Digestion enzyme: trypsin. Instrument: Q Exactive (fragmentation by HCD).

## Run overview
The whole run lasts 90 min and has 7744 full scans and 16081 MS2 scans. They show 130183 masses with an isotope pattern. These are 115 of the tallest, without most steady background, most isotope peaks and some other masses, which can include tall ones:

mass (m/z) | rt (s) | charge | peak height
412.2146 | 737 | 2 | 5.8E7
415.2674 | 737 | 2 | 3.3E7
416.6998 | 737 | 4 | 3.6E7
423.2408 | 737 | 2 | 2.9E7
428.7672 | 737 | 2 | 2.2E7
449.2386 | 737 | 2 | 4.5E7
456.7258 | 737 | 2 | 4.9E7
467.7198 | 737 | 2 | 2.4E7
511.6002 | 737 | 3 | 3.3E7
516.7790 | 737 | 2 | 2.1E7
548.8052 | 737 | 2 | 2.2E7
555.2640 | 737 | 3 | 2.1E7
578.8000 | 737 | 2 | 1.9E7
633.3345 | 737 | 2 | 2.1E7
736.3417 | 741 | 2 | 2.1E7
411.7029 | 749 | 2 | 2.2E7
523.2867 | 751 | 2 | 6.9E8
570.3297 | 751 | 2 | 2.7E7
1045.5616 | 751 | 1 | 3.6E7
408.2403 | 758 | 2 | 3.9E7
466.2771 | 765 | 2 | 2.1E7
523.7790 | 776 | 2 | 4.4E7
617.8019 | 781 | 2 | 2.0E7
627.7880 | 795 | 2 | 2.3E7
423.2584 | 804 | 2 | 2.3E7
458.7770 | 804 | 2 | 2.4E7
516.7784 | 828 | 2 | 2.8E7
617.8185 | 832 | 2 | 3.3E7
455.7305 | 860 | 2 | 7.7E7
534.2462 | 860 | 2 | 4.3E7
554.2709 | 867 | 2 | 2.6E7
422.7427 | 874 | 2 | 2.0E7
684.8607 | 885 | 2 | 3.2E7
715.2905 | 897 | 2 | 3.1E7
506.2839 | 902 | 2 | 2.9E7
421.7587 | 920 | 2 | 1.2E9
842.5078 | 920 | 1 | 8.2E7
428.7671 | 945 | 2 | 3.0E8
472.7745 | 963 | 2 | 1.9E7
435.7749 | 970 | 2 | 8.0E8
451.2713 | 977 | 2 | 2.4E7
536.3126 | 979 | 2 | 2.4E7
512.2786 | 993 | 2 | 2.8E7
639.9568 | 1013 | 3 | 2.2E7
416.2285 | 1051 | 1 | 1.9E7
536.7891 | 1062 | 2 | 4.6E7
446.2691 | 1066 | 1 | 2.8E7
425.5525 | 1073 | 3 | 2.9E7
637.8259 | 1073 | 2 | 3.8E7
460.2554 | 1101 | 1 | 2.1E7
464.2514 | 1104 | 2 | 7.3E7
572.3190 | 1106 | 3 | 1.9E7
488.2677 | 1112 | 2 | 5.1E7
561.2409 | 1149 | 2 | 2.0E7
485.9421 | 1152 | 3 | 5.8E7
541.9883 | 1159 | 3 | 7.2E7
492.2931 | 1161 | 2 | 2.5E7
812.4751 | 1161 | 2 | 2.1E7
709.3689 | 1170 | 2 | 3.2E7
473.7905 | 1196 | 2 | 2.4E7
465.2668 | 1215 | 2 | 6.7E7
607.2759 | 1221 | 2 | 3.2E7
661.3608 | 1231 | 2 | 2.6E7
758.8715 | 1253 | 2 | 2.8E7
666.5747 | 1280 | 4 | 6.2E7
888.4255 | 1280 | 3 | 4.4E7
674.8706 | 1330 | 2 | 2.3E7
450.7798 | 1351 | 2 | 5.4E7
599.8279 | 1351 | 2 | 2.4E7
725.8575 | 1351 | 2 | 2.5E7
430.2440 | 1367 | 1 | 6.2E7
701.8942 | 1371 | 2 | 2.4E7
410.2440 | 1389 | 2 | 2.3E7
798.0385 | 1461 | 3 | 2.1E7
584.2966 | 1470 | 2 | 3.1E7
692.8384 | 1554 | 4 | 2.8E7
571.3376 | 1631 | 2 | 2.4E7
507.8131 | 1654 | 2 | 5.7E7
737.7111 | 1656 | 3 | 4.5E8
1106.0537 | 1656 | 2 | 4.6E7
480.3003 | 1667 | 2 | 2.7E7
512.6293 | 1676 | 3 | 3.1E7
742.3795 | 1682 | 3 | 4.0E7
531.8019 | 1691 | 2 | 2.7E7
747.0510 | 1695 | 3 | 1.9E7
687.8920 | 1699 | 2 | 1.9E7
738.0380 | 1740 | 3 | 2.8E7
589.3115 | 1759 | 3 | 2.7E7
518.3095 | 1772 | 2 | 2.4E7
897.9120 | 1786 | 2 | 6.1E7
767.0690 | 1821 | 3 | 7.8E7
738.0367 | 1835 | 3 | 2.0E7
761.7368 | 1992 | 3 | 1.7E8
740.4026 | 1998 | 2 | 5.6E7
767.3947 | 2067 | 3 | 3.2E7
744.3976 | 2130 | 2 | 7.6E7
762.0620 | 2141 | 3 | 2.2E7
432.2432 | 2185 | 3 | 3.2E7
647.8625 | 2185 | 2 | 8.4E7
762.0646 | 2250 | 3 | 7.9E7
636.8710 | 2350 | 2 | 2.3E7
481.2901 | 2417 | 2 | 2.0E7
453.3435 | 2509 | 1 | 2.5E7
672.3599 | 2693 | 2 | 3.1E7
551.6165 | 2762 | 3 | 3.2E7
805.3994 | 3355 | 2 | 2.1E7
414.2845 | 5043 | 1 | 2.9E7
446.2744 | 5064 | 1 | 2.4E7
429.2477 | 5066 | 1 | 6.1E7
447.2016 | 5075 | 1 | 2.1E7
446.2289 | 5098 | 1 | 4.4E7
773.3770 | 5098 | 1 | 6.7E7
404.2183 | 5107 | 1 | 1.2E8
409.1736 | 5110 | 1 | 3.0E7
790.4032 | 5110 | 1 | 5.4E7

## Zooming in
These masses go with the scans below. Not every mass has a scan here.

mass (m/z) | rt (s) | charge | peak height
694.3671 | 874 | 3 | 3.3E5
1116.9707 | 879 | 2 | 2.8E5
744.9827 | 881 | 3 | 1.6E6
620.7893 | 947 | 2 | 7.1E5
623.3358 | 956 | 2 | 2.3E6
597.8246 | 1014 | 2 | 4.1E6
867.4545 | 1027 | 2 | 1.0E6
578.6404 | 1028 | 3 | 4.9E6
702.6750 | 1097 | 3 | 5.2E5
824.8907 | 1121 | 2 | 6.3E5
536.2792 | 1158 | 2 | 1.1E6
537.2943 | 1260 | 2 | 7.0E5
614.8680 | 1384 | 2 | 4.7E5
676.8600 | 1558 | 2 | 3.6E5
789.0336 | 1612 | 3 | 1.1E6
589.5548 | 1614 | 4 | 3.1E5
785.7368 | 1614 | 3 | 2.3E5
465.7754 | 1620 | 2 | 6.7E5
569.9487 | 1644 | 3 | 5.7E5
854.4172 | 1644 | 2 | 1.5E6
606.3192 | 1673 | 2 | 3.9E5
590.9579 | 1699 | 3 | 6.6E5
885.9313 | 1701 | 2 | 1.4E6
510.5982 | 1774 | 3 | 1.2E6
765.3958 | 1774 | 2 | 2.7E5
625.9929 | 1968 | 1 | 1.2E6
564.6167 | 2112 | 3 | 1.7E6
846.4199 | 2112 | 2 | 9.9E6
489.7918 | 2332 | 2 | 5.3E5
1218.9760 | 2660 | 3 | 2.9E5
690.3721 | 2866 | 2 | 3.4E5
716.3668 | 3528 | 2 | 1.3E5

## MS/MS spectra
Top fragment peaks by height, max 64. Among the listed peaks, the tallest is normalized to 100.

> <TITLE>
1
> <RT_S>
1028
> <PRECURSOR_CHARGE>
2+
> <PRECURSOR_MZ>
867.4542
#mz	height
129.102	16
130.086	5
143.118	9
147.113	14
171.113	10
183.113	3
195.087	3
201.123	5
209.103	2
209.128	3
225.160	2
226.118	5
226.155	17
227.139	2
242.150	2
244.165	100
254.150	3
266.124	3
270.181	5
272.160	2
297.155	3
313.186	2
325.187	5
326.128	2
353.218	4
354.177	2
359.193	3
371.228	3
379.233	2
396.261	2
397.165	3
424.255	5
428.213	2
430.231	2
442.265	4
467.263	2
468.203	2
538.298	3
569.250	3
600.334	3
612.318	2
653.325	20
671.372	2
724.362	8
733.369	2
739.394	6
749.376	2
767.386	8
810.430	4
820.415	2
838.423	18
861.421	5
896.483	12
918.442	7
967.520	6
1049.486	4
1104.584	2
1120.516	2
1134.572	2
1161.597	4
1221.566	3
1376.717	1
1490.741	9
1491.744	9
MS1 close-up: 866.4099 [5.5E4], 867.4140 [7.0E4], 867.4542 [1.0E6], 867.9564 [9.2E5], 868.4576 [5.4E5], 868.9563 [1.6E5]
Fragment matches: 147.113 is y1, 244.165 is y2, 359.193 is y3, 430.231 is y4, 600.334 is y6, 671.372 is y7, 896.483 is y9, 967.520 is y10, 1104.584 is y11, 1161.597 is y12, 171.113 is b2, 270.181 is b3, 371.228 is b4, 442.265 is b5, 767.386 is b8, 838.423 is b9, 1134.572 is b12, 1490.741 is b16, 129.102 is y1-H2O, 130.086 is y1-NH3, 226.155 is y2-H2O, 227.139 is y2-NH3, 353.218 is b4-H2O, 424.255 is b5-H2O, 612.318 is b7-H2O, 749.376 is b8-H2O, 820.415 is b9-H2O, 143.118 is a2, 739.394 is a8, 810.430 is a9, 183.113 is VT-H2O internal, 195.087 is GH internal, 201.123 is VT internal, 209.103 is HA internal, 226.118 is PQ internal, 242.150 is AGL internal, 254.150 is VTA-H2O internal, 266.124 is GHA internal, 272.160 is VTA internal, 297.155 is APQ internal, 313.186 is AGLA internal, 326.128 is MGH internal, 354.177 is PQAG internal, 397.165 is AMGH internal, 467.263 is PQAGL internal, 538.298 is PQAGLA internal, 1491.744 is b16 13C
Possible identities:
- GIVTAMGHAPQAGLADPK, probability 99%

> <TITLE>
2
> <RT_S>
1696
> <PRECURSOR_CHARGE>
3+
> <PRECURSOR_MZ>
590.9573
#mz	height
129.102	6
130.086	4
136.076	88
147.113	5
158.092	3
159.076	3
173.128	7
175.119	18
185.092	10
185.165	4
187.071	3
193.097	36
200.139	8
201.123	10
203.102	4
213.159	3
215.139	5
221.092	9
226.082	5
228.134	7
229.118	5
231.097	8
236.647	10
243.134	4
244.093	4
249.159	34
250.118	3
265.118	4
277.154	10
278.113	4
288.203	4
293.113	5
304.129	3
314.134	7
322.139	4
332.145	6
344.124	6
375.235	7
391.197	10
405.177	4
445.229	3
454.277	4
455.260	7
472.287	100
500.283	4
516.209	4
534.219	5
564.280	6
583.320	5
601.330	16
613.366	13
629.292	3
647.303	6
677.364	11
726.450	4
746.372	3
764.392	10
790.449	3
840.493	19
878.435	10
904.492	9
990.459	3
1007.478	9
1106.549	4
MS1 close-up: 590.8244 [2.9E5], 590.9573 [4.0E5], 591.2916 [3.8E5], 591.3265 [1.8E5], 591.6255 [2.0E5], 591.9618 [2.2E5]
Fragment matches: 175.119 is y1, 288.203 is y2, 375.235 is y3, 472.287 is y4, 236.647 is y4++, 601.330 is y5, 878.435 is y7, 1106.549 is y9, 221.092 is b2, 322.139 is b3, 158.092 is y1-NH3, 454.277 is y4-H2O, 455.260 is y4-NH3, 228.134 is y4-NH3++, 583.320 is y5-H2O, 304.129 is b3-H2O, 405.177 is b4-H2O, 534.219 is b5-H2O, 647.303 is b6-H2O, 746.372 is b7-H2O, 193.097 is a2, 173.128 is SL-CO internal, 185.092 is PS internal, 185.165 is IV-CO internal, 201.123 is SL internal, 203.102 is TT internal, 213.159 is IV internal, 215.139 is EI-CO internal, 226.082 is EN-H2O internal, 229.118 is VE internal, 231.097 is TE internal, 243.134 is EI internal, 244.093 is EN internal, 250.118 is NY-CO internal, 265.118 is YT internal, 278.113 is NY internal, 293.113 is YE internal, 314.134 is EPS internal, 332.145 is TTE internal, 445.229 is TTEI internal, 136.076 is imm. Y
Possible identities:
- GYTTEIVENYEPSLR, probability 99%

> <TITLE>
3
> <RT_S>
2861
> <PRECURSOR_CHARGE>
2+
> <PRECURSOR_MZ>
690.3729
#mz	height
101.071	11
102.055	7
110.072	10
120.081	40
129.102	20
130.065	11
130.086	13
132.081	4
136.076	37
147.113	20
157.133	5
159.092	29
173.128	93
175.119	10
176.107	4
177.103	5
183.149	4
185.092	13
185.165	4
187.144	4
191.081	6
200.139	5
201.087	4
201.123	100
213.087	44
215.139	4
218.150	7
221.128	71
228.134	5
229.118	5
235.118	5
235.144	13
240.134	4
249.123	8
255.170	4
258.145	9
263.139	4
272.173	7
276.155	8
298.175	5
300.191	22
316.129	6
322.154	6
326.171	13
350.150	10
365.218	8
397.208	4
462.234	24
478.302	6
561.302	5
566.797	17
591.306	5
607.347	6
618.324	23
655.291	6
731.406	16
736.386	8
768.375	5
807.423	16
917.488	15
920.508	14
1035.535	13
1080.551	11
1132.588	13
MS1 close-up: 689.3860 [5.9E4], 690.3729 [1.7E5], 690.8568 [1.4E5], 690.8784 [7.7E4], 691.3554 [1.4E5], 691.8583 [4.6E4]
Fragment matches: 147.113 is y1, 276.155 is y2, 462.234 is y3, 561.302 is y4, 618.324 is y5, 731.406 is y6, 917.488 is y7, 1080.551 is y8, 201.123 is b2, 300.191 is b3, 129.102 is y1-H2O, 130.086 is y1-NH3, 258.145 is y2-H2O, 173.128 is a2, 235.144 is VY-CO internal, 263.139 is VY internal, 316.129 is WE internal, 322.154 is YW-CO internal, 350.150 is YW internal, 102.055 is imm. E, 136.076 is imm. Y, 159.092 is imm. W
Possible identities:
- SLVYWIGVWEK, probability 99%

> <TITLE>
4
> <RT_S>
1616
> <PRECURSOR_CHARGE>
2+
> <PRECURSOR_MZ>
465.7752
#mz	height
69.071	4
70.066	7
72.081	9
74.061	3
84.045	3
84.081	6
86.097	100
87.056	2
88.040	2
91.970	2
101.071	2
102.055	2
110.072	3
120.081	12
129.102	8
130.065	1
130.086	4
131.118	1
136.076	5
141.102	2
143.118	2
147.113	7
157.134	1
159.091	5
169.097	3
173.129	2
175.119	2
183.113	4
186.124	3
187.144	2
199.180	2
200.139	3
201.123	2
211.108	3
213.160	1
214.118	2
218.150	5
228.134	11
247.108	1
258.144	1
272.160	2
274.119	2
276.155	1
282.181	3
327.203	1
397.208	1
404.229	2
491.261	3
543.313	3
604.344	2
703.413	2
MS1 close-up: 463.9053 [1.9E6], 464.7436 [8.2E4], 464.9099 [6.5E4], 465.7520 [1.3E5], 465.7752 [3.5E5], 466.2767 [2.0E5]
Fragment matches: 147.113 is y1, 218.150 is y2, 404.229 is y3, 491.261 is y4, 604.344 is y5, 703.413 is y6, 228.134 is b2, 327.203 is b3, 129.102 is y1-H2O, 130.086 is y1-NH3, 201.123 is y2-NH3, 211.108 is b2-NH3, 200.139 is a2, 186.124 is NV-CO internal, 213.160 is VL internal, 214.118 is NV internal, 274.119 is SW internal, 72.081 is imm. V, 84.081 is imm. K-NH3, 86.097 is imm. L/I, 87.056 is imm. N, 159.091 is imm. W
Possible identities:
- INVLSWAK, probability 99%

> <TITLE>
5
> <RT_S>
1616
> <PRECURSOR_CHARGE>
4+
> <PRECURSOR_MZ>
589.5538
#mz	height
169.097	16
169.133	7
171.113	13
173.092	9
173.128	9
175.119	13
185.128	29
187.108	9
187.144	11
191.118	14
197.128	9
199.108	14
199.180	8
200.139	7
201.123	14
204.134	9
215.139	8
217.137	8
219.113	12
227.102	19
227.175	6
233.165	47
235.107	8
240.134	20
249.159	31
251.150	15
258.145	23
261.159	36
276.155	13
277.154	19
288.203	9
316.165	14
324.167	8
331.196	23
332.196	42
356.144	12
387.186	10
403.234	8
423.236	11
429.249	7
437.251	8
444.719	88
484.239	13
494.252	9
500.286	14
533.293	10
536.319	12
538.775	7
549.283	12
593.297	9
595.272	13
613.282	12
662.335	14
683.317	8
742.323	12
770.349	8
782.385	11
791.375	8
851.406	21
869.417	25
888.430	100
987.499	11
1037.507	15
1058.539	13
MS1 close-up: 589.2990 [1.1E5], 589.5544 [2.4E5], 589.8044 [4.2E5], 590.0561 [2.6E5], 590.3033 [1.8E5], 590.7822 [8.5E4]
Fragment matches: 276.155 is y2, 533.293 is y4, 662.335 is y5, 791.375 is y6, 888.430 is y7, 444.719 is y7++, 987.499 is y8, 494.252 is y8++, 1058.539 is y9, 187.108 is b2, 423.236 is b4, 536.319 is b5, 782.385 is b7, 869.417 is b8, 1037.507 is b10, 258.145 is y2-H2O, 387.186 is y3-H2O, 169.097 is b2-H2O, 851.406 is b8-H2O, 316.165 is PAF internal, 324.167 is SVH internal, 332.196 is AFL internal, 356.144 is PEE internal, 403.234 is AFLA internal, 429.249 is PAFL internal, 437.251 is SVHL internal, 484.239 is PEEK internal, 500.286 is PAFLA internal, 613.282 is PEEKE internal, 742.323 is PEEKEE internal
Possible identities:
- VSVHLMDSPAFLAVPEEKEEK, probability 99%

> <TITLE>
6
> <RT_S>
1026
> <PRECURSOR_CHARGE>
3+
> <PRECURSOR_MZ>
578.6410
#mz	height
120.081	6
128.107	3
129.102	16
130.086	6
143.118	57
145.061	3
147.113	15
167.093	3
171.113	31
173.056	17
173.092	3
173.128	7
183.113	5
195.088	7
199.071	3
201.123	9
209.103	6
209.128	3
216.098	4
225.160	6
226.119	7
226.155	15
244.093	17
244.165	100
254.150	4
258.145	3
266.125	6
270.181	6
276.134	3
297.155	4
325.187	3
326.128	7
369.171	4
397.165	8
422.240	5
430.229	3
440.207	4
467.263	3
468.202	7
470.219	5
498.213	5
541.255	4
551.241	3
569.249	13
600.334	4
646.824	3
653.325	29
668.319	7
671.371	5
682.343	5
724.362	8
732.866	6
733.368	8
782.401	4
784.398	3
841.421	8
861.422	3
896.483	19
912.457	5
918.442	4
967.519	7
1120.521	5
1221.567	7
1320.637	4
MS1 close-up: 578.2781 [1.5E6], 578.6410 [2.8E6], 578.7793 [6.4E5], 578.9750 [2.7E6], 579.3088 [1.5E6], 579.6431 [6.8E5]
The same neutral mass as scan 1, at another charge and at about the same time. Shared peaks include that scan's b3, y1, y2, y4, y6, y7, y9 and y10.
Fragment matches: 147.113 is y1, 244.165 is y2, 430.229 is y4, 600.334 is y6, 671.371 is y7, 896.483 is y9, 967.519 is y10, 646.824 is y13++, 682.343 is y14++, 732.866 is y15++, 782.401 is y16++, 171.113 is b2, 270.181 is b3, 129.102 is y1-H2O, 130.086 is y1-NH3, 226.155 is y2-H2O, 143.118 is a2, 167.093 is GH-CO internal, 173.092 is TA internal, 173.128 is VT-CO internal, 183.113 is VT-H2O internal, 195.088 is GH internal, 201.123 is VT internal, 209.103 is HA internal, 226.119 is PQ internal, 266.125 is GHA internal, 297.155 is APQ internal, 326.128 is MGH internal, 397.165 is AMGH internal, 467.263 is PQAGL internal, 733.368 is y15++ 13C
Possible identities:
- GIVTAMGHAPQAGLADPK, probability 99%

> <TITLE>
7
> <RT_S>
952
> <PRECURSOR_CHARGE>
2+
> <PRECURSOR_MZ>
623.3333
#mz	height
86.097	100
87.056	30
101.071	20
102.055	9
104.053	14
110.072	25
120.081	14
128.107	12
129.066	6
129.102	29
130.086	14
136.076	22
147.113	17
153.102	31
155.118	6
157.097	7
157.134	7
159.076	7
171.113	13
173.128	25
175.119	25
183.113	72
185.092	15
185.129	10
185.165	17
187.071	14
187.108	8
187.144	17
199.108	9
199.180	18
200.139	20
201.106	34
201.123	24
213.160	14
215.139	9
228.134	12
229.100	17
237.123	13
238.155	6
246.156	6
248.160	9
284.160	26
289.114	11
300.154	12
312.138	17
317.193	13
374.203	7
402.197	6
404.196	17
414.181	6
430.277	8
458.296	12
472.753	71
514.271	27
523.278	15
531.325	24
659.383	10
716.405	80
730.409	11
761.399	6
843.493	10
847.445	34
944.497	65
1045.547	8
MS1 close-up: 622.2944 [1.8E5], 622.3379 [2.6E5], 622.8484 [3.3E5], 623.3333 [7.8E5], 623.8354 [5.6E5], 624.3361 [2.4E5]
Fragment matches: 175.119 is y1, 246.156 is y2, 317.193 is y3, 430.277 is y4, 531.325 is y5, 659.383 is y6, 716.405 is y7, 847.445 is y8, 944.497 is y9, 472.753 is y9++, 1045.547 is y10, 523.278 is y10++, 201.123 is b2, 514.271 is y10-H2O++, 183.113 is b2-H2O, 284.160 is b3-H2O, 173.128 is a2, 157.134 is IA-CO internal, 171.113 is TP-CO internal, 185.129 is IA internal, 187.144 is TI-CO internal, 199.108 is TP internal, 201.106 is PM-CO internal, 215.139 is TI internal, 229.100 is PM internal, 300.154 is TTP internal, 414.181 is PMGQ internal, 86.097 is imm. L/I, 101.071 is imm. Q, 104.053 is imm. M
Possible identities:
- VTTPMGQTIAAR, probability 99%

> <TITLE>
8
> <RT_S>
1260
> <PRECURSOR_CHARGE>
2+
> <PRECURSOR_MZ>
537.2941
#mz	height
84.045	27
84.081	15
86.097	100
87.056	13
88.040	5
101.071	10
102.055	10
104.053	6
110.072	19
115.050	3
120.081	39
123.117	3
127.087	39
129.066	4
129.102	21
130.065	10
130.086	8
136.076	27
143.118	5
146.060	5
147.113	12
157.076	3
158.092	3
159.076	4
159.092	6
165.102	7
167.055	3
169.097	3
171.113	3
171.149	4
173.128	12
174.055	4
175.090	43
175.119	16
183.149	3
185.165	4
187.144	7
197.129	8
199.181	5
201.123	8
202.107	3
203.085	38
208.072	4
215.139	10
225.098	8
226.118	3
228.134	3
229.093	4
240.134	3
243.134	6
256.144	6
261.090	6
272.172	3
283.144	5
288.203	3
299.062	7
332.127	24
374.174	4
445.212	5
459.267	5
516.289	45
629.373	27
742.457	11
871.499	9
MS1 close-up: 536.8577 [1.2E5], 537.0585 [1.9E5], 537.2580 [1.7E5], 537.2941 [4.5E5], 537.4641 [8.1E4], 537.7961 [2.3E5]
Fragment matches: 175.119 is y1, 288.203 is y2, 459.267 is y4, 516.289 is y5, 629.373 is y6, 742.457 is y7, 871.499 is y8, 203.085 is b2, 332.127 is b3, 445.212 is b4, 158.092 is y1-NH3, 175.090 is a2, 115.050 is GG internal, 143.118 is IG-CO internal, 171.113 is IG internal, 215.139 is EL-CO internal, 228.134 is NL internal, 229.093 is GGN internal, 243.134 is EL internal, 261.090 is ME internal, 374.174 is MEL internal, 84.045 is imm. E-H2O, 86.097 is imm. L/I, 87.056 is imm. N, 102.055 is imm. E, 104.053 is imm. M
Possible identities:
- AMELIGGNLR, probability 99%

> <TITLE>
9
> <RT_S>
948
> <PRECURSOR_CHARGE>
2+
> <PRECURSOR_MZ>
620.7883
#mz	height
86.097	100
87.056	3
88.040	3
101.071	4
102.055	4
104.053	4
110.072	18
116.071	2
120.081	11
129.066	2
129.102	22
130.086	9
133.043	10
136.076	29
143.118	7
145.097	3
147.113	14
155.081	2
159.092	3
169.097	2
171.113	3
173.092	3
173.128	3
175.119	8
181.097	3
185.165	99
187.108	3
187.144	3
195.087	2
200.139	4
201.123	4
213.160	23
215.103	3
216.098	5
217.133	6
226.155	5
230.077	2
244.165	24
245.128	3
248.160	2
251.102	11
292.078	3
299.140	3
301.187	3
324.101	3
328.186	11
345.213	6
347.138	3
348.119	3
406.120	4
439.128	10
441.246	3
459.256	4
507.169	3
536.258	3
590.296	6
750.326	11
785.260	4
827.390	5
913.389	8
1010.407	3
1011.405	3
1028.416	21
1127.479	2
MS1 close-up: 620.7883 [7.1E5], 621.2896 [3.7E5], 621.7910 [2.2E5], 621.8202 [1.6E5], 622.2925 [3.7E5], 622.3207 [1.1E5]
Fragment matches: 147.113 is y1, 244.165 is y2, 345.213 is y3, 459.256 is y4, 590.296 is y5, 750.326 is y6, 913.389 is y7, 1028.416 is y8, 1127.479 is y9, 213.160 is b2, 328.186 is b3, 129.102 is y1-H2O, 130.086 is y1-NH3, 226.155 is y2-H2O, 441.246 is y4-H2O, 1010.407 is y8-H2O, 185.165 is a2, 187.108 is VD-CO internal, 215.103 is VD internal, 216.098 is NT internal, 292.078 is C[Carbamidomethyl]M internal, 324.101 is YC[Carbamidomethyl] internal, 347.138 is MNT internal, 406.120 is C[Carbamidomethyl]MN internal, 439.128 is DYC[Carbamidomethyl] internal, 507.169 is C[Carbamidomethyl]MNT internal, 86.097 is imm. L/I, 87.056 is imm. N, 88.040 is imm. D, 104.053 is imm. M, 133.043 is imm. C(cam), 136.076 is imm. Y, 1011.405 is y8-H2O 13C
Possible identities:
- LVDYC[Carbamidomethyl]MNTPK, probability 99%

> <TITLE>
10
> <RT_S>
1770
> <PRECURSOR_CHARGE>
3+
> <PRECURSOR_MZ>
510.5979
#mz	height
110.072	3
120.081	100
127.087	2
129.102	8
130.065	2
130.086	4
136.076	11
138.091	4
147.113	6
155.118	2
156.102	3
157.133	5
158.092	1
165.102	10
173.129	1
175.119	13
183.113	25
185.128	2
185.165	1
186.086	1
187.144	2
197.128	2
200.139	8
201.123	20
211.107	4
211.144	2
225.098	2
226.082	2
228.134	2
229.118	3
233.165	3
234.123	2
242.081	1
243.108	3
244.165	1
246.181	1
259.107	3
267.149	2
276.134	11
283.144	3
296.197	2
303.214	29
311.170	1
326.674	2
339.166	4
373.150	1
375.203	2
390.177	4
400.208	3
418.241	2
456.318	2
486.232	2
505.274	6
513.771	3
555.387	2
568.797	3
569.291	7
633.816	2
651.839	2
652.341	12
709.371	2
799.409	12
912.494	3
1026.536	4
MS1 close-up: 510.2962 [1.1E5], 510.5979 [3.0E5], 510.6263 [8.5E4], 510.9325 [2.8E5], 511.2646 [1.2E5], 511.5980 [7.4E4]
Fragment matches: 175.119 is y1, 303.214 is y2, 418.241 is y3, 505.274 is y4, 652.341 is y5, 326.674 is y5++, 799.409 is y6, 400.208 is y6++, 912.494 is y7, 1026.536 is y8, 513.771 is y8++, 229.118 is b2, 158.092 is y1-NH3, 568.797 is y9-H2O++, 569.291 is y9-NH3++, 211.107 is b2-H2O, 486.232 is b4-H2O, 201.123 is a2, 200.139 is NL-CO internal, 228.134 is NL internal, 243.108 is QN internal, 276.134 is FQ internal, 375.203 is VFQ internal, 390.177 is FQN internal, 120.081 is imm. F
Possible identities:
- EVFQNLFFSDKR, probability 99%

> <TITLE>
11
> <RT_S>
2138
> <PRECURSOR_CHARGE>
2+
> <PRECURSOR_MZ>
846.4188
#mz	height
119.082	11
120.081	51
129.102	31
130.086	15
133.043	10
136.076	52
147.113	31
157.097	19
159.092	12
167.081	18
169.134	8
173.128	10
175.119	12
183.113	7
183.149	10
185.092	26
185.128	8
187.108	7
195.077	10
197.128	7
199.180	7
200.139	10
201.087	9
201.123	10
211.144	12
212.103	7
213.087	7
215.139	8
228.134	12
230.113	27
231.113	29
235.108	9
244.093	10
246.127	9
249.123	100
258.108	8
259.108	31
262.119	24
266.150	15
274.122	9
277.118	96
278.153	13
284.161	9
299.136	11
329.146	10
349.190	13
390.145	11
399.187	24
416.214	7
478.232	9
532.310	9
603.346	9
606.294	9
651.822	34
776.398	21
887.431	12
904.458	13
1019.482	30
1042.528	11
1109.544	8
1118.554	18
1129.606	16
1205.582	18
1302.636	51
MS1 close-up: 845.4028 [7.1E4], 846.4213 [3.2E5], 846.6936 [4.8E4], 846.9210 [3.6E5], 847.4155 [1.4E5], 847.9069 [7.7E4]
Fragment matches: 147.113 is y1, 278.153 is y2, 349.190 is y3, 478.232 is y4, 606.294 is y5, 776.398 is y7, 904.458 is y8, 1019.482 is y9, 1118.554 is y10, 1205.582 is y11, 1302.636 is y12, 651.822 is y12++, 277.118 is b2, 129.102 is y1-H2O, 130.086 is y1-NH3, 887.431 is y8-NH3, 259.108 is b2-H2O, 249.123 is a2, 157.097 is PS-CO internal, 167.081 is PS-H2O internal, 183.149 is IP-CO internal, 185.092 is PS internal, 187.108 is SV internal, 201.087 is EA internal, 211.144 is IP internal, 230.113 is QE-CO internal, 244.093 is DQ internal, 258.108 is QE internal, 266.150 is PSV-H2O internal, 284.161 is PSV internal, 329.146 is QEA internal, 399.187 is PSVD internal, 120.081 is imm. F
Possible identities:
- EFIPSVDQGLQEAMK, probability 99%

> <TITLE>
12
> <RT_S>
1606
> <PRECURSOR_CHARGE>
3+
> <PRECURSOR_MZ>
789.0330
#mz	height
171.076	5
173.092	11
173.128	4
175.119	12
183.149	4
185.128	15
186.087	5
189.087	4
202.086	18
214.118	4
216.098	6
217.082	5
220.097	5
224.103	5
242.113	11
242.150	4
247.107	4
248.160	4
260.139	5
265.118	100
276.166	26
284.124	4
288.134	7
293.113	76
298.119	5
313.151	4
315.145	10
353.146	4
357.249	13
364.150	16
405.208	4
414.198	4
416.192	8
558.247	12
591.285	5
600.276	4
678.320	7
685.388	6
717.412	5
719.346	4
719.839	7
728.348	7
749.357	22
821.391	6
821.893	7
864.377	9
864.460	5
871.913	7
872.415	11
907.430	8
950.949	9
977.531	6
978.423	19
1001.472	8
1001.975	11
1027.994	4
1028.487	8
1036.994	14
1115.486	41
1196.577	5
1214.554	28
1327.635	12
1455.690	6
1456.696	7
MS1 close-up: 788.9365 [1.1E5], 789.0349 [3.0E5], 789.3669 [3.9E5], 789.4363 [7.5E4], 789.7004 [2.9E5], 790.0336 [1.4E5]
Fragment matches: 175.119 is y1, 276.166 is y2, 405.208 is y3, 591.285 is y4, 678.320 is y5, 749.357 is y6, 864.377 is y7, 978.423 is y8, 1115.486 is y9, 558.247 is y9++, 1214.554 is y10, 1327.635 is y11, 1455.690 is y12, 728.348 is y12++, 821.391 is y13++, 871.913 is y14++, 907.430 is y15++, 950.949 is y16++, 1001.472 is y17++, 1036.994 is y18++, 293.113 is b2, 364.150 is b3, 719.346 is y12-H2O++, 719.839 is y12-NH3++, 1027.994 is y18-H2O++, 1028.487 is y18-NH3++, 265.118 is a2, 171.076 is TS-H2O internal, 173.092 is AT internal, 189.087 is TS internal, 242.150 is QI internal, 260.139 is TW-CO internal, 288.134 is TW internal, 315.145 is WQ internal, 416.192 is TWQ internal, 821.893 is y13++ 13C, 872.415 is y14++ 13C, 1001.975 is y17++ 13C, 1456.696 is y12 13C
Possible identities:
- YEATSATWQIVHNDASWETR, probability 99%

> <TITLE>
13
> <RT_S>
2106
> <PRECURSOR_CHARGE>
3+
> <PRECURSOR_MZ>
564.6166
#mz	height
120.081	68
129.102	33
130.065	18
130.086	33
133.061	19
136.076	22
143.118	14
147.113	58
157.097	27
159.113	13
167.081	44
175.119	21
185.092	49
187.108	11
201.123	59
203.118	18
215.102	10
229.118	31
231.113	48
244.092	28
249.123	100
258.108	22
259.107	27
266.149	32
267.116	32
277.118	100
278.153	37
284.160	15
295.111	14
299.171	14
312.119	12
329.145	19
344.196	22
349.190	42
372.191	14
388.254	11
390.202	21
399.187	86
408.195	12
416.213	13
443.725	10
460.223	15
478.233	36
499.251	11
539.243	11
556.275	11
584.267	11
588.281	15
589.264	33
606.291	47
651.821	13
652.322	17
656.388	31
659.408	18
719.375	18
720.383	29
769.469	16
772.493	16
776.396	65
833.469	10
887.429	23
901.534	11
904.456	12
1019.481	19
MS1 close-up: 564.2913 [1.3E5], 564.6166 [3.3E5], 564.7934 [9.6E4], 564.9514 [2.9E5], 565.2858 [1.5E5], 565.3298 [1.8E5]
Same neutral mass as scan 11, in a different charge state. The peaks in common include that scan's y2, y3, y4, y5, y7, y8, y9 and y12++.
Fragment matches: 147.113 is y1, 278.153 is y2, 349.190 is y3, 478.233 is y4, 606.291 is y5, 719.375 is y6, 776.396 is y7, 904.456 is y8, 1019.481 is y9, 651.821 is y12++, 277.118 is b2, 390.202 is b3, 129.102 is y1-H2O, 130.086 is y1-NH3, 460.223 is y4-H2O, 588.281 is y5-H2O, 589.264 is y5-NH3, 887.429 is y8-NH3, 443.725 is y8-H2O++, 259.107 is b2-H2O, 372.191 is b3-H2O, 556.275 is b5-H2O, 249.123 is a2, 157.097 is PS-CO internal, 159.113 is SV-CO internal, 167.081 is PS-H2O internal, 185.092 is PS internal, 187.108 is SV internal, 215.102 is VD internal, 244.092 is DQ internal, 258.108 is QE internal, 266.149 is PSV-H2O internal, 284.160 is PSV internal, 299.171 is QGL internal, 329.145 is QEA internal, 399.187 is PSVD internal, 584.267 is PSVDQG internal, 120.081 is imm. F, 652.322 is y12++ 13C
Possible identities:
- EFIPSVDQGLQEAMK, probability 99%

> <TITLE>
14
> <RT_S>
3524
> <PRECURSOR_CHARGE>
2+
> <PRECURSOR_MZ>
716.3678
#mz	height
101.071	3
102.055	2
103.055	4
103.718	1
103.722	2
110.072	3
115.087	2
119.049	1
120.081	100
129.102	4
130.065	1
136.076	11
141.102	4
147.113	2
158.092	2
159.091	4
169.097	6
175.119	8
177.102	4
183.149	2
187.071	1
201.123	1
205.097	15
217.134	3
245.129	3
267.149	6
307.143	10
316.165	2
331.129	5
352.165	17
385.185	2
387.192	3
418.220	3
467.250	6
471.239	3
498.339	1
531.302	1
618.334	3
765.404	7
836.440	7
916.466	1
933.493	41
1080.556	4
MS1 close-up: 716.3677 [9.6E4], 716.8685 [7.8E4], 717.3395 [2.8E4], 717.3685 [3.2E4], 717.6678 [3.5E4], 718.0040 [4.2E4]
Fragment matches: 175.119 is y1, 418.220 is y3, 531.302 is y4, 618.334 is y5, 765.404 is y6, 836.440 is y7, 933.493 is y8, 467.250 is y8++, 1080.556 is y9, 205.097 is b2, 352.165 is b3, 158.092 is y1-NH3, 916.466 is y8-NH3, 177.102 is a2, 141.102 is PA-CO internal, 169.097 is PA internal, 201.123 is SL internal, 217.134 is FP-CO internal, 245.129 is FP internal, 316.165 is FPA internal, 120.081 is imm. F, 159.091 is imm. W
Possible identities:
- FGFFPAFSLGWR, probability 99%

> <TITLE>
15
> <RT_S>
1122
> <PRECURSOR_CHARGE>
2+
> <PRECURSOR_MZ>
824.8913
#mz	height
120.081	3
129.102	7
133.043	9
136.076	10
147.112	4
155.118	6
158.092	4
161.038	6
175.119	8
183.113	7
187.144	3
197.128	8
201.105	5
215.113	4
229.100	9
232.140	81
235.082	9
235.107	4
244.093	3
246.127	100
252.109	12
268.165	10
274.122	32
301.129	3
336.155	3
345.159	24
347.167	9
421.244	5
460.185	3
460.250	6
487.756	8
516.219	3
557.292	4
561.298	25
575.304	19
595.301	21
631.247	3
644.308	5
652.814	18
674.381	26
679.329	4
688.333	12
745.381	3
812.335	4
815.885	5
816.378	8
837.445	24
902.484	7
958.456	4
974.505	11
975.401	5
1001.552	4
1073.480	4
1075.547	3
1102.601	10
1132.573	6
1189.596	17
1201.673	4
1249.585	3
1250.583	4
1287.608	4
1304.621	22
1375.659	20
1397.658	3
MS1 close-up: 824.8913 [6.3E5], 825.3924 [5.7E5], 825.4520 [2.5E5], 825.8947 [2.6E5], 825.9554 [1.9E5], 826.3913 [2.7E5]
Fragment matches: 175.119 is y1, 232.140 is y2, 347.167 is y3, 460.250 is y4, 561.298 is y5, 674.381 is y6, 837.445 is y7, 974.505 is y8, 487.756 is y8++, 1075.547 is y9, 1132.573 is y10, 1189.596 is y11, 595.301 is y11++, 1304.621 is y12, 652.814 is y12++, 1375.659 is y13, 688.333 is y13++, 274.122 is b2, 345.159 is b3, 460.185 is b4, 812.335 is b8, 975.401 is b9, 158.092 is y1-NH3, 215.113 is y2-NH3, 679.329 is y13-H2O++, 133.043 is a1, 246.127 is a2, 815.885 is prec-H2O++, 816.378 is prec-NH3++, 244.093 is AN[Deamidated]G internal, 301.129 is HY internal, 136.076 is imm. Y
Possible identities:
- C[Carbamidomethyl]LAN[Deamidated]GGTHYITLDGR, probability 99%

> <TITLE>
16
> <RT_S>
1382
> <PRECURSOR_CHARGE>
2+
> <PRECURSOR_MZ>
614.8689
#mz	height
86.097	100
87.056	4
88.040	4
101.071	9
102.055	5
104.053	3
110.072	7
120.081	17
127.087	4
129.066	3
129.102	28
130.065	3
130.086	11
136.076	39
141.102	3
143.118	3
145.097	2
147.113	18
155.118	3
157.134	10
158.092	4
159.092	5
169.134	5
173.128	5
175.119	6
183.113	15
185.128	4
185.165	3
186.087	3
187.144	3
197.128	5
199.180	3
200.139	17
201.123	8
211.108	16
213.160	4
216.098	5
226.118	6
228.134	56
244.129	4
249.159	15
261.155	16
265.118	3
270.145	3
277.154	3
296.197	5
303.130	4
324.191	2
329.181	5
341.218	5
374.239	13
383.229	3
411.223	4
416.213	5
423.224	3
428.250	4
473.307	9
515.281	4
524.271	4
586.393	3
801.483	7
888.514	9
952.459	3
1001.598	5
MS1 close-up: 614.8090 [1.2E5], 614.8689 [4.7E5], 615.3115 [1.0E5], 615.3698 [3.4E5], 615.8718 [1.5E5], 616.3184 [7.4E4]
Fragment matches: 147.113 is y1, 261.155 is y2, 374.239 is y3, 473.307 is y4, 586.393 is y5, 801.483 is y7, 888.514 is y8, 1001.598 is y9, 228.134 is b2, 341.218 is b3, 428.250 is b4, 515.281 is b5, 129.102 is y1-H2O, 130.086 is y1-NH3, 244.129 is y2-NH3, 211.108 is b2-NH3, 324.191 is b3-NH3, 411.223 is b4-NH3, 200.139 is a2, 173.128 is LS-CO internal, 183.113 is LS-H2O internal, 185.165 is IV-CO internal, 201.123 is LS internal, 213.160 is IV internal, 216.098 is SQ internal, 303.130 is SSQ internal, 329.181 is SQI internal, 416.213 is LSSQ internal, 86.097 is imm. L/I, 87.056 is imm. N, 101.071 is imm. Q
Possible identities:
- LNLSSQIVLNK, probability 99%

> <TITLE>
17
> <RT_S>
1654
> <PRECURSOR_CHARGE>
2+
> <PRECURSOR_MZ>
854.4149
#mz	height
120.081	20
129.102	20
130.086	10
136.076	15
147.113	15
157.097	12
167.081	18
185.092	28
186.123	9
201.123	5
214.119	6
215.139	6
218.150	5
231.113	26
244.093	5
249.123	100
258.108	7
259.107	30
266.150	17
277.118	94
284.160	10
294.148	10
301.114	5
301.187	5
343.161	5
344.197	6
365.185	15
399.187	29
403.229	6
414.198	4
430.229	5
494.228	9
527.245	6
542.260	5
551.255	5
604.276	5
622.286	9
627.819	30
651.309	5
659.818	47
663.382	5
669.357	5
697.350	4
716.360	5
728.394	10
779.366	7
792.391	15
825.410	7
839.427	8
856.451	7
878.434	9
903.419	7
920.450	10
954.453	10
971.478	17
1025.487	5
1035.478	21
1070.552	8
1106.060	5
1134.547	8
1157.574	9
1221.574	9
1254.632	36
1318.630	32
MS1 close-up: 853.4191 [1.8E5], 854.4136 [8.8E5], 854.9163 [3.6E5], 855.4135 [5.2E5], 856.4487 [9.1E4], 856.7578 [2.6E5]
Relative to scan 13, the neutral mass is about 15.99 Da heavier. The peaks in common include scan 13's b2 and y1. Moved by the same mass: that scan's y2 to 294.148, y3 to 365.185, y4 to 494.228, y5 to 622.286, y7 to 792.391.
Fragment matches: 147.113 is y1, 294.148 is y2, 365.185 is y3, 494.228 is y4, 622.286 is y5, 792.391 is y7, 920.450 is y8, 1035.478 is y9, 1134.547 is y10, 1221.574 is y11, 1318.630 is y12, 659.818 is y12++, 716.360 is y13++, 277.118 is b2, 129.102 is y1-H2O, 130.086 is y1-NH3, 301.187 is y3-CH4SO, 430.229 is y4-CH4SO, 604.276 is y5-H2O, 728.394 is y7-CH4SO, 856.451 is y8-CH4SO, 903.419 is y8-NH3, 971.478 is y9-CH4SO, 1070.552 is y10-CH4SO, 1157.574 is y11-CH4SO, 1254.632 is y12-CH4SO, 627.819 is y12-CH4SO++, 651.309 is y12-NH3++, 259.107 is b2-H2O, 249.123 is a2, 157.097 is PS-CO internal, 167.081 is PS-H2O internal, 185.092 is PS internal, 244.093 is DQ internal, 258.108 is QE internal, 266.150 is PSV-H2O internal, 284.160 is PSV internal, 301.114 is DQG internal, 343.161 is VDQ internal, 399.187 is PSVD internal, 414.198 is DQGL internal, 527.245 is PSVDQ internal, 120.081 is imm. F
Possible identities:
- EFIPSVDQGLQEAM[Oxidation]K, probability 99%

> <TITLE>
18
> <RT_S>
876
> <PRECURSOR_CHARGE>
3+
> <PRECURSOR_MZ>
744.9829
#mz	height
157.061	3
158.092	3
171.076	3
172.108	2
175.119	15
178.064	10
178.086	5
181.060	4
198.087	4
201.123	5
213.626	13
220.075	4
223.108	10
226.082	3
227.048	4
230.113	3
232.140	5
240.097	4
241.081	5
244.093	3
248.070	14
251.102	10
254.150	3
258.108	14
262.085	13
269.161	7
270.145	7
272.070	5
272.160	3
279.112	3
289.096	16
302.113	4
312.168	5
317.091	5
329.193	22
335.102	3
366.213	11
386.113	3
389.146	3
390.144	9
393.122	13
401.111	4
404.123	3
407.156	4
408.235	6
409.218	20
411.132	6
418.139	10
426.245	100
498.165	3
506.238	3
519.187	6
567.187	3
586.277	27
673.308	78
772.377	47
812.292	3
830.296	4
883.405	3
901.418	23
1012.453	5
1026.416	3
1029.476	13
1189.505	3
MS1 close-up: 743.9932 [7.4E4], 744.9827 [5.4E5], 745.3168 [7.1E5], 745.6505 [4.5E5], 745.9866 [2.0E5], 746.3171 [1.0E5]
Fragment matches: 175.119 is y1, 232.140 is y2, 329.193 is y3, 426.245 is y4, 213.626 is y4++, 586.277 is y5, 673.308 is y6, 772.377 is y7, 901.418 is y8, 1029.476 is y9, 1189.505 is y10, 251.102 is b2, 411.132 is b3, 498.165 is b4, 830.296 is b8, 158.092 is y1-NH3, 312.168 is y3-NH3, 408.235 is y4-H2O, 409.218 is y4-NH3, 883.405 is y8-H2O, 1012.453 is y9-NH3, 506.238 is y9-H2O++, 393.122 is b3-H2O, 567.187 is b5-H2O, 812.292 is b8-H2O, 1026.416 is b10-H2O, 223.108 is a2, 220.075 is SC[Carbamidomethyl]-CO internal, 230.113 is QE-CO internal, 240.097 is QE-H2O internal, 248.070 is SC[Carbamidomethyl] internal, 254.150 is TGL-H2O internal, 258.108 is QE internal, 262.085 is TC[Carbamidomethyl] internal, 272.160 is TGL internal, 289.096 is C[Carbamidomethyl]Q internal, 317.091 is SC[Carbamidomethyl]S-H2O internal, 335.102 is SC[Carbamidomethyl]S internal, 390.144 is TC[Carbamidomethyl]Q internal, 418.139 is C[Carbamidomethyl]QE internal, 519.187 is TC[Carbamidomethyl]QE internal
Possible identities:
- YSC[Carbamidomethyl]SSSTGLTC[Carbamidomethyl]QEVSC[Carbamidomethyl]PPGR, probability 99%

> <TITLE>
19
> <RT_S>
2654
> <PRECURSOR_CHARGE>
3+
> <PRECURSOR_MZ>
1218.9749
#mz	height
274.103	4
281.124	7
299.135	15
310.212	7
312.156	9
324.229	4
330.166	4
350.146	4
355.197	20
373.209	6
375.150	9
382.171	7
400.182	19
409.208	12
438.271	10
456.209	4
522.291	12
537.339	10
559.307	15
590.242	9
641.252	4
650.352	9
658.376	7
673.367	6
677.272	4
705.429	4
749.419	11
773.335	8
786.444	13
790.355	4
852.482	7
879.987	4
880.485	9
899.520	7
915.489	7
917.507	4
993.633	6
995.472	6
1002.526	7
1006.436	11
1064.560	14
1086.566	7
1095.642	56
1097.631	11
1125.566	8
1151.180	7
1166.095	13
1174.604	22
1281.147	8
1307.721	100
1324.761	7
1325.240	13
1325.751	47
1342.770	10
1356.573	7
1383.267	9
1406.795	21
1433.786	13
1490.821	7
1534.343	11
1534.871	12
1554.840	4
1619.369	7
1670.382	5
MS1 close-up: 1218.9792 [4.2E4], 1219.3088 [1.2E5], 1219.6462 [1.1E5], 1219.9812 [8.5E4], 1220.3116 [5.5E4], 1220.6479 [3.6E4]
Fragment matches: 373.209 is y3, 559.307 is y5, 658.376 is y6, 786.444 is y7, 899.520 is y8, 1095.642 is y10, 1307.721 is y12, 1406.795 is y13, 1534.871 is y14, 1325.240 is y24++, 1619.369 is y30++, 590.242 is b6, 677.272 is b7, 790.355 is b8, 1006.436 is b10, 1174.604 is b22++, 355.197 is y3-H2O, 299.135 is b3-H2O, 400.182 is b4-H2O, 773.335 is b8-NH3, 995.472 is b19-H2O++, 1166.095 is b22-NH3++, 274.103 is TGD internal, 310.212 is PVI internal, 312.156 is VPD internal, 324.229 is PLI internal, 330.166 is LTD internal, 350.146 is PDH internal, 375.150 is TTGD internal, 409.208 is VPDP internal, 438.271 is PVIQ internal, 522.291 is PDPVI internal, 537.339 is PVIQV internal, 650.352 is PDPVIQ internal, 673.367 is PDHPLI internal
Possible identities:
- NTTTGDSLTDPDHPLILESLKVPDPVIQVSVEPK, probability 90%

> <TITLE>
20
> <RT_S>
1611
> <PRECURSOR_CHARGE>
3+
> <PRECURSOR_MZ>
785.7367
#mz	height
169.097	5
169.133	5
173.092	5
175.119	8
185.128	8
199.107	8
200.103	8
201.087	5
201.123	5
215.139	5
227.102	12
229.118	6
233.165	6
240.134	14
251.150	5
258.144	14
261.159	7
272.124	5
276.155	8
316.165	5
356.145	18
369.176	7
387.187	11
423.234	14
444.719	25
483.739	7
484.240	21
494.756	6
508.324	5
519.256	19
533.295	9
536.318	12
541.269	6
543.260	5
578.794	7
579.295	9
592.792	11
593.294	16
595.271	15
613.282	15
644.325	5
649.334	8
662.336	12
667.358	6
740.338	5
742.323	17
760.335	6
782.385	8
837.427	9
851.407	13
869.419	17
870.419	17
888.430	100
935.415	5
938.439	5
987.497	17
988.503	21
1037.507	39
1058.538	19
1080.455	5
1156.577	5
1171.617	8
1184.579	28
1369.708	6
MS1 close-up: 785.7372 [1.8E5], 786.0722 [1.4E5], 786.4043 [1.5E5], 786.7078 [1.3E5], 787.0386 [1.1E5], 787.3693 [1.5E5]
Same neutral mass as scan 5, in a different charge state and at about the same time. Shared peaks include that scan's b10, y2, y4, y5, y7, y7++, y8 and y9.
Fragment matches: 276.155 is y2, 533.295 is y4, 662.336 is y5, 888.430 is y7, 444.719 is y7++, 987.497 is y8, 1058.538 is y9, 1171.617 is y10, 423.234 is b4, 536.318 is b5, 667.358 is b6, 782.385 is b7, 869.419 is b8, 483.739 is b9++, 1037.507 is b10, 519.256 is b10++, 1184.579 is b11, 592.792 is b11++, 649.334 is b12++, 258.144 is y2-H2O, 387.187 is y3-H2O, 644.325 is y5-H2O, 870.419 is y7-H2O, 169.097 is b2-H2O, 851.407 is b8-H2O, 508.324 is a5, 1156.577 is a11, 185.128 is LA internal, 199.107 is PE-CO internal, 227.102 is PE internal, 233.165 is FL-CO internal, 251.150 is HL internal, 261.159 is FL internal, 316.165 is PAF internal, 356.145 is PEE internal, 484.240 is PEEK internal, 613.282 is PEEKE internal, 742.323 is PEEKEE internal, 593.294 is b11++ 13C, 988.503 is y8 13C
Possible identities:
- VSVHLMDSPAFLAVPEEKEEK, probability 99%

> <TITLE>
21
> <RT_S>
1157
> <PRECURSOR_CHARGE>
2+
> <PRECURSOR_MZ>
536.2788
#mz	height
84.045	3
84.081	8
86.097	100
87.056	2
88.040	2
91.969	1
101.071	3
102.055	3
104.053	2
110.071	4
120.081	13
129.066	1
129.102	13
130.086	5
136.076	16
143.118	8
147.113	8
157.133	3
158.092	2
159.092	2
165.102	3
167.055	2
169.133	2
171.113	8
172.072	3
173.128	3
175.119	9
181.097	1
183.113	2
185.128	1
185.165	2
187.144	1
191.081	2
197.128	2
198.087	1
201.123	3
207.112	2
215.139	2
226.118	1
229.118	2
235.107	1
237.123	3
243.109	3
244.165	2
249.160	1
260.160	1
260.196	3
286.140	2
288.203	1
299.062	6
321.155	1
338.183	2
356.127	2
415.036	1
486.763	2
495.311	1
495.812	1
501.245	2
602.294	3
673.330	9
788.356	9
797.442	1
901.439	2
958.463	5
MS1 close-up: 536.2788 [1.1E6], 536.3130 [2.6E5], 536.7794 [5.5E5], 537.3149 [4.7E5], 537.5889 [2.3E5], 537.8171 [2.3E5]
Fragment matches: 175.119 is y1, 338.183 is y2, 501.245 is y3, 602.294 is y4, 673.330 is y5, 788.356 is y6, 901.439 is y7, 958.463 is y8, 171.113 is b2, 158.092 is y1-NH3, 321.155 is y2-NH3, 143.118 is a2, 201.123 is ID-CO internal, 229.118 is ID internal, 286.140 is GID internal, 86.097 is imm. L/I, 88.040 is imm. D, 136.076 is imm. Y
Possible identities:
- IGIDATYYR, probability 99%

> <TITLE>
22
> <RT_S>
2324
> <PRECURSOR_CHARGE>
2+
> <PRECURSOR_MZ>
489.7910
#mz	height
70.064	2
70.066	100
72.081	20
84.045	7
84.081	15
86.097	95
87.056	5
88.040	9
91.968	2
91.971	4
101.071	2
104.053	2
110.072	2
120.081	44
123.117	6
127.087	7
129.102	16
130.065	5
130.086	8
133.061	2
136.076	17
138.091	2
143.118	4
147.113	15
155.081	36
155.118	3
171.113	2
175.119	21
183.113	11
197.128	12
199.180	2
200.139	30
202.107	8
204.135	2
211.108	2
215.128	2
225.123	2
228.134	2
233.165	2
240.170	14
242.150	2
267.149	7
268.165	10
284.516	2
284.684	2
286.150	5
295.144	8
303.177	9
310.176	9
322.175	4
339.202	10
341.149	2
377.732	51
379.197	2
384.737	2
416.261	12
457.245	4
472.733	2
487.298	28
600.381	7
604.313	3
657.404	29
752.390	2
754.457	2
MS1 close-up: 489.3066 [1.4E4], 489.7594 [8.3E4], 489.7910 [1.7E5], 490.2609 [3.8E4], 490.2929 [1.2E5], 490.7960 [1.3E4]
Fragment matches: 175.119 is y1, 303.177 is y2, 416.261 is y3, 487.298 is y4, 600.381 is y5, 657.404 is y6, 754.457 is y7, 377.732 is y7++, 225.123 is b2, 322.175 is b3, 379.197 is b4, 286.150 is y2-NH3, 84.045 is a1, 197.128 is a2, 127.087 is PG-CO internal, 143.118 is GL-CO internal, 155.081 is PG internal, 171.113 is GL internal, 242.150 is IQ internal, 268.165 is LPG internal, 339.202 is PGLA internal, 70.066 is imm. P, 86.097 is imm. L/I, 101.071 is imm. Q
Possible identities:
- [Gln->pyro-Glu]-QLPGLAIQR, probability 99%

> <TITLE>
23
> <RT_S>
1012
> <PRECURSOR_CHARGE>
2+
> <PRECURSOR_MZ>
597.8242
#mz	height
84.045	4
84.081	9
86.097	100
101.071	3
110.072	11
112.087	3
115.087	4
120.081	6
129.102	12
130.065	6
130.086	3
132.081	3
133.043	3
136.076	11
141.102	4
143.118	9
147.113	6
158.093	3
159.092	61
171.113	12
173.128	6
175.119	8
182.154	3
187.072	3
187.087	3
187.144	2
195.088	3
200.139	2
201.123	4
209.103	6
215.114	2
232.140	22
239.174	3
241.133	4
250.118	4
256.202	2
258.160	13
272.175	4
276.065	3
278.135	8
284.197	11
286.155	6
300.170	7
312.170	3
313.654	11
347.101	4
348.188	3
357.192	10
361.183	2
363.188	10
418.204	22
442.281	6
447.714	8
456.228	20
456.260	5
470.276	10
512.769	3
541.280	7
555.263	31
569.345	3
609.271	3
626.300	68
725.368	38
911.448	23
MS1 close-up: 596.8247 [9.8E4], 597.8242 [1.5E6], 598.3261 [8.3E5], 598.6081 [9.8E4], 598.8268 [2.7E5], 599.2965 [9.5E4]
Fragment matches: 175.119 is y1, 232.140 is y2, 361.183 is y3, 418.204 is y4, 555.263 is y5, 278.135 is y5++, 626.300 is y6, 313.654 is y6++, 725.368 is y7, 363.188 is y7++, 911.448 is y8, 456.228 is y8++, 512.769 is y9++, 541.280 is y10++, 171.113 is b2, 284.197 is b3, 470.276 is b4, 569.345 is b5, 158.093 is y1-NH3, 215.114 is y2-NH3, 609.271 is y6-NH3, 447.714 is y8-NH3++, 143.118 is a2, 256.202 is a3, 442.281 is a4, 187.072 is GE internal, 195.088 is HG internal, 209.103 is AH internal, 258.160 is WV-CO internal, 272.175 is IW-CO internal, 286.155 is WV internal, 300.170 is IW internal, 357.192 is GIW internal, 456.260 is GIWV internal, 84.045 is imm. E-H2O, 86.097 is imm. L/I, 110.072 is imm. H, 112.087 is imm. R-NH3, 159.092 is imm. W
Possible identities:
- LGIWVAHGEGR, probability 99%

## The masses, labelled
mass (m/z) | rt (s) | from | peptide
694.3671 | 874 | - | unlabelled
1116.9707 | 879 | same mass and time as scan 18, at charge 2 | YSC[Carbamidomethyl]SSSTGLTC[Carbamidomethyl]QEVSC[Carbamidomethyl]PPGR
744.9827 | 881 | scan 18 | YSC[Carbamidomethyl]SSSTGLTC[Carbamidomethyl]QEVSC[Carbamidomethyl]PPGR
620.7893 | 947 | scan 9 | LVDYC[Carbamidomethyl]MNTPK
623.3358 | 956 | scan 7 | VTTPMGQTIAAR
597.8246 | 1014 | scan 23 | LGIWVAHGEGR
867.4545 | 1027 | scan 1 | GIVTAMGHAPQAGLADPK
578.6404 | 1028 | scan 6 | GIVTAMGHAPQAGLADPK
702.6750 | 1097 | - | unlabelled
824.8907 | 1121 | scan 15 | C[Carbamidomethyl]LAN[Deamidated]GGTHYITLDGR
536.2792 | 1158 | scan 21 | IGIDATYYR
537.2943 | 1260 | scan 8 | AMELIGGNLR
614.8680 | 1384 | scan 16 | LNLSSQIVLNK
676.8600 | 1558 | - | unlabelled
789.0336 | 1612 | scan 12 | YEATSATWQIVHNDASWETR
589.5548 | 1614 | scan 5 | VSVHLMDSPAFLAVPEEKEEK
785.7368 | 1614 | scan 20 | VSVHLMDSPAFLAVPEEKEEK
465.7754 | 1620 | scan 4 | INVLSWAK
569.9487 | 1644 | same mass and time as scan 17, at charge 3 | EFIPSVDQGLQEAM[Oxidation]K
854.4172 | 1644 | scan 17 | EFIPSVDQGLQEAM[Oxidation]K
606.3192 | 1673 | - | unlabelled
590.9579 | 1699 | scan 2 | GYTTEIVENYEPSLR
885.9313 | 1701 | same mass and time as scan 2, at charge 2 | GYTTEIVENYEPSLR
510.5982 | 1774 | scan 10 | EVFQNLFFSDKR
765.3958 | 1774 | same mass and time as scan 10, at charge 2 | EVFQNLFFSDKR
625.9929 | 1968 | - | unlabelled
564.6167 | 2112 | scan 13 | EFIPSVDQGLQEAMK
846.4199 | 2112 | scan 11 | EFIPSVDQGLQEAMK
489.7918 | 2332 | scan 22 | [Gln->pyro-Glu]-QLPGLAIQR
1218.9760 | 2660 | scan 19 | NTTTGDSLTDPDHPLILESLKVPDPVIQVSVEPK
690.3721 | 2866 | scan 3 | SLVYWIGVWEK
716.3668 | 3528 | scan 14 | FGFFPAFSLGWR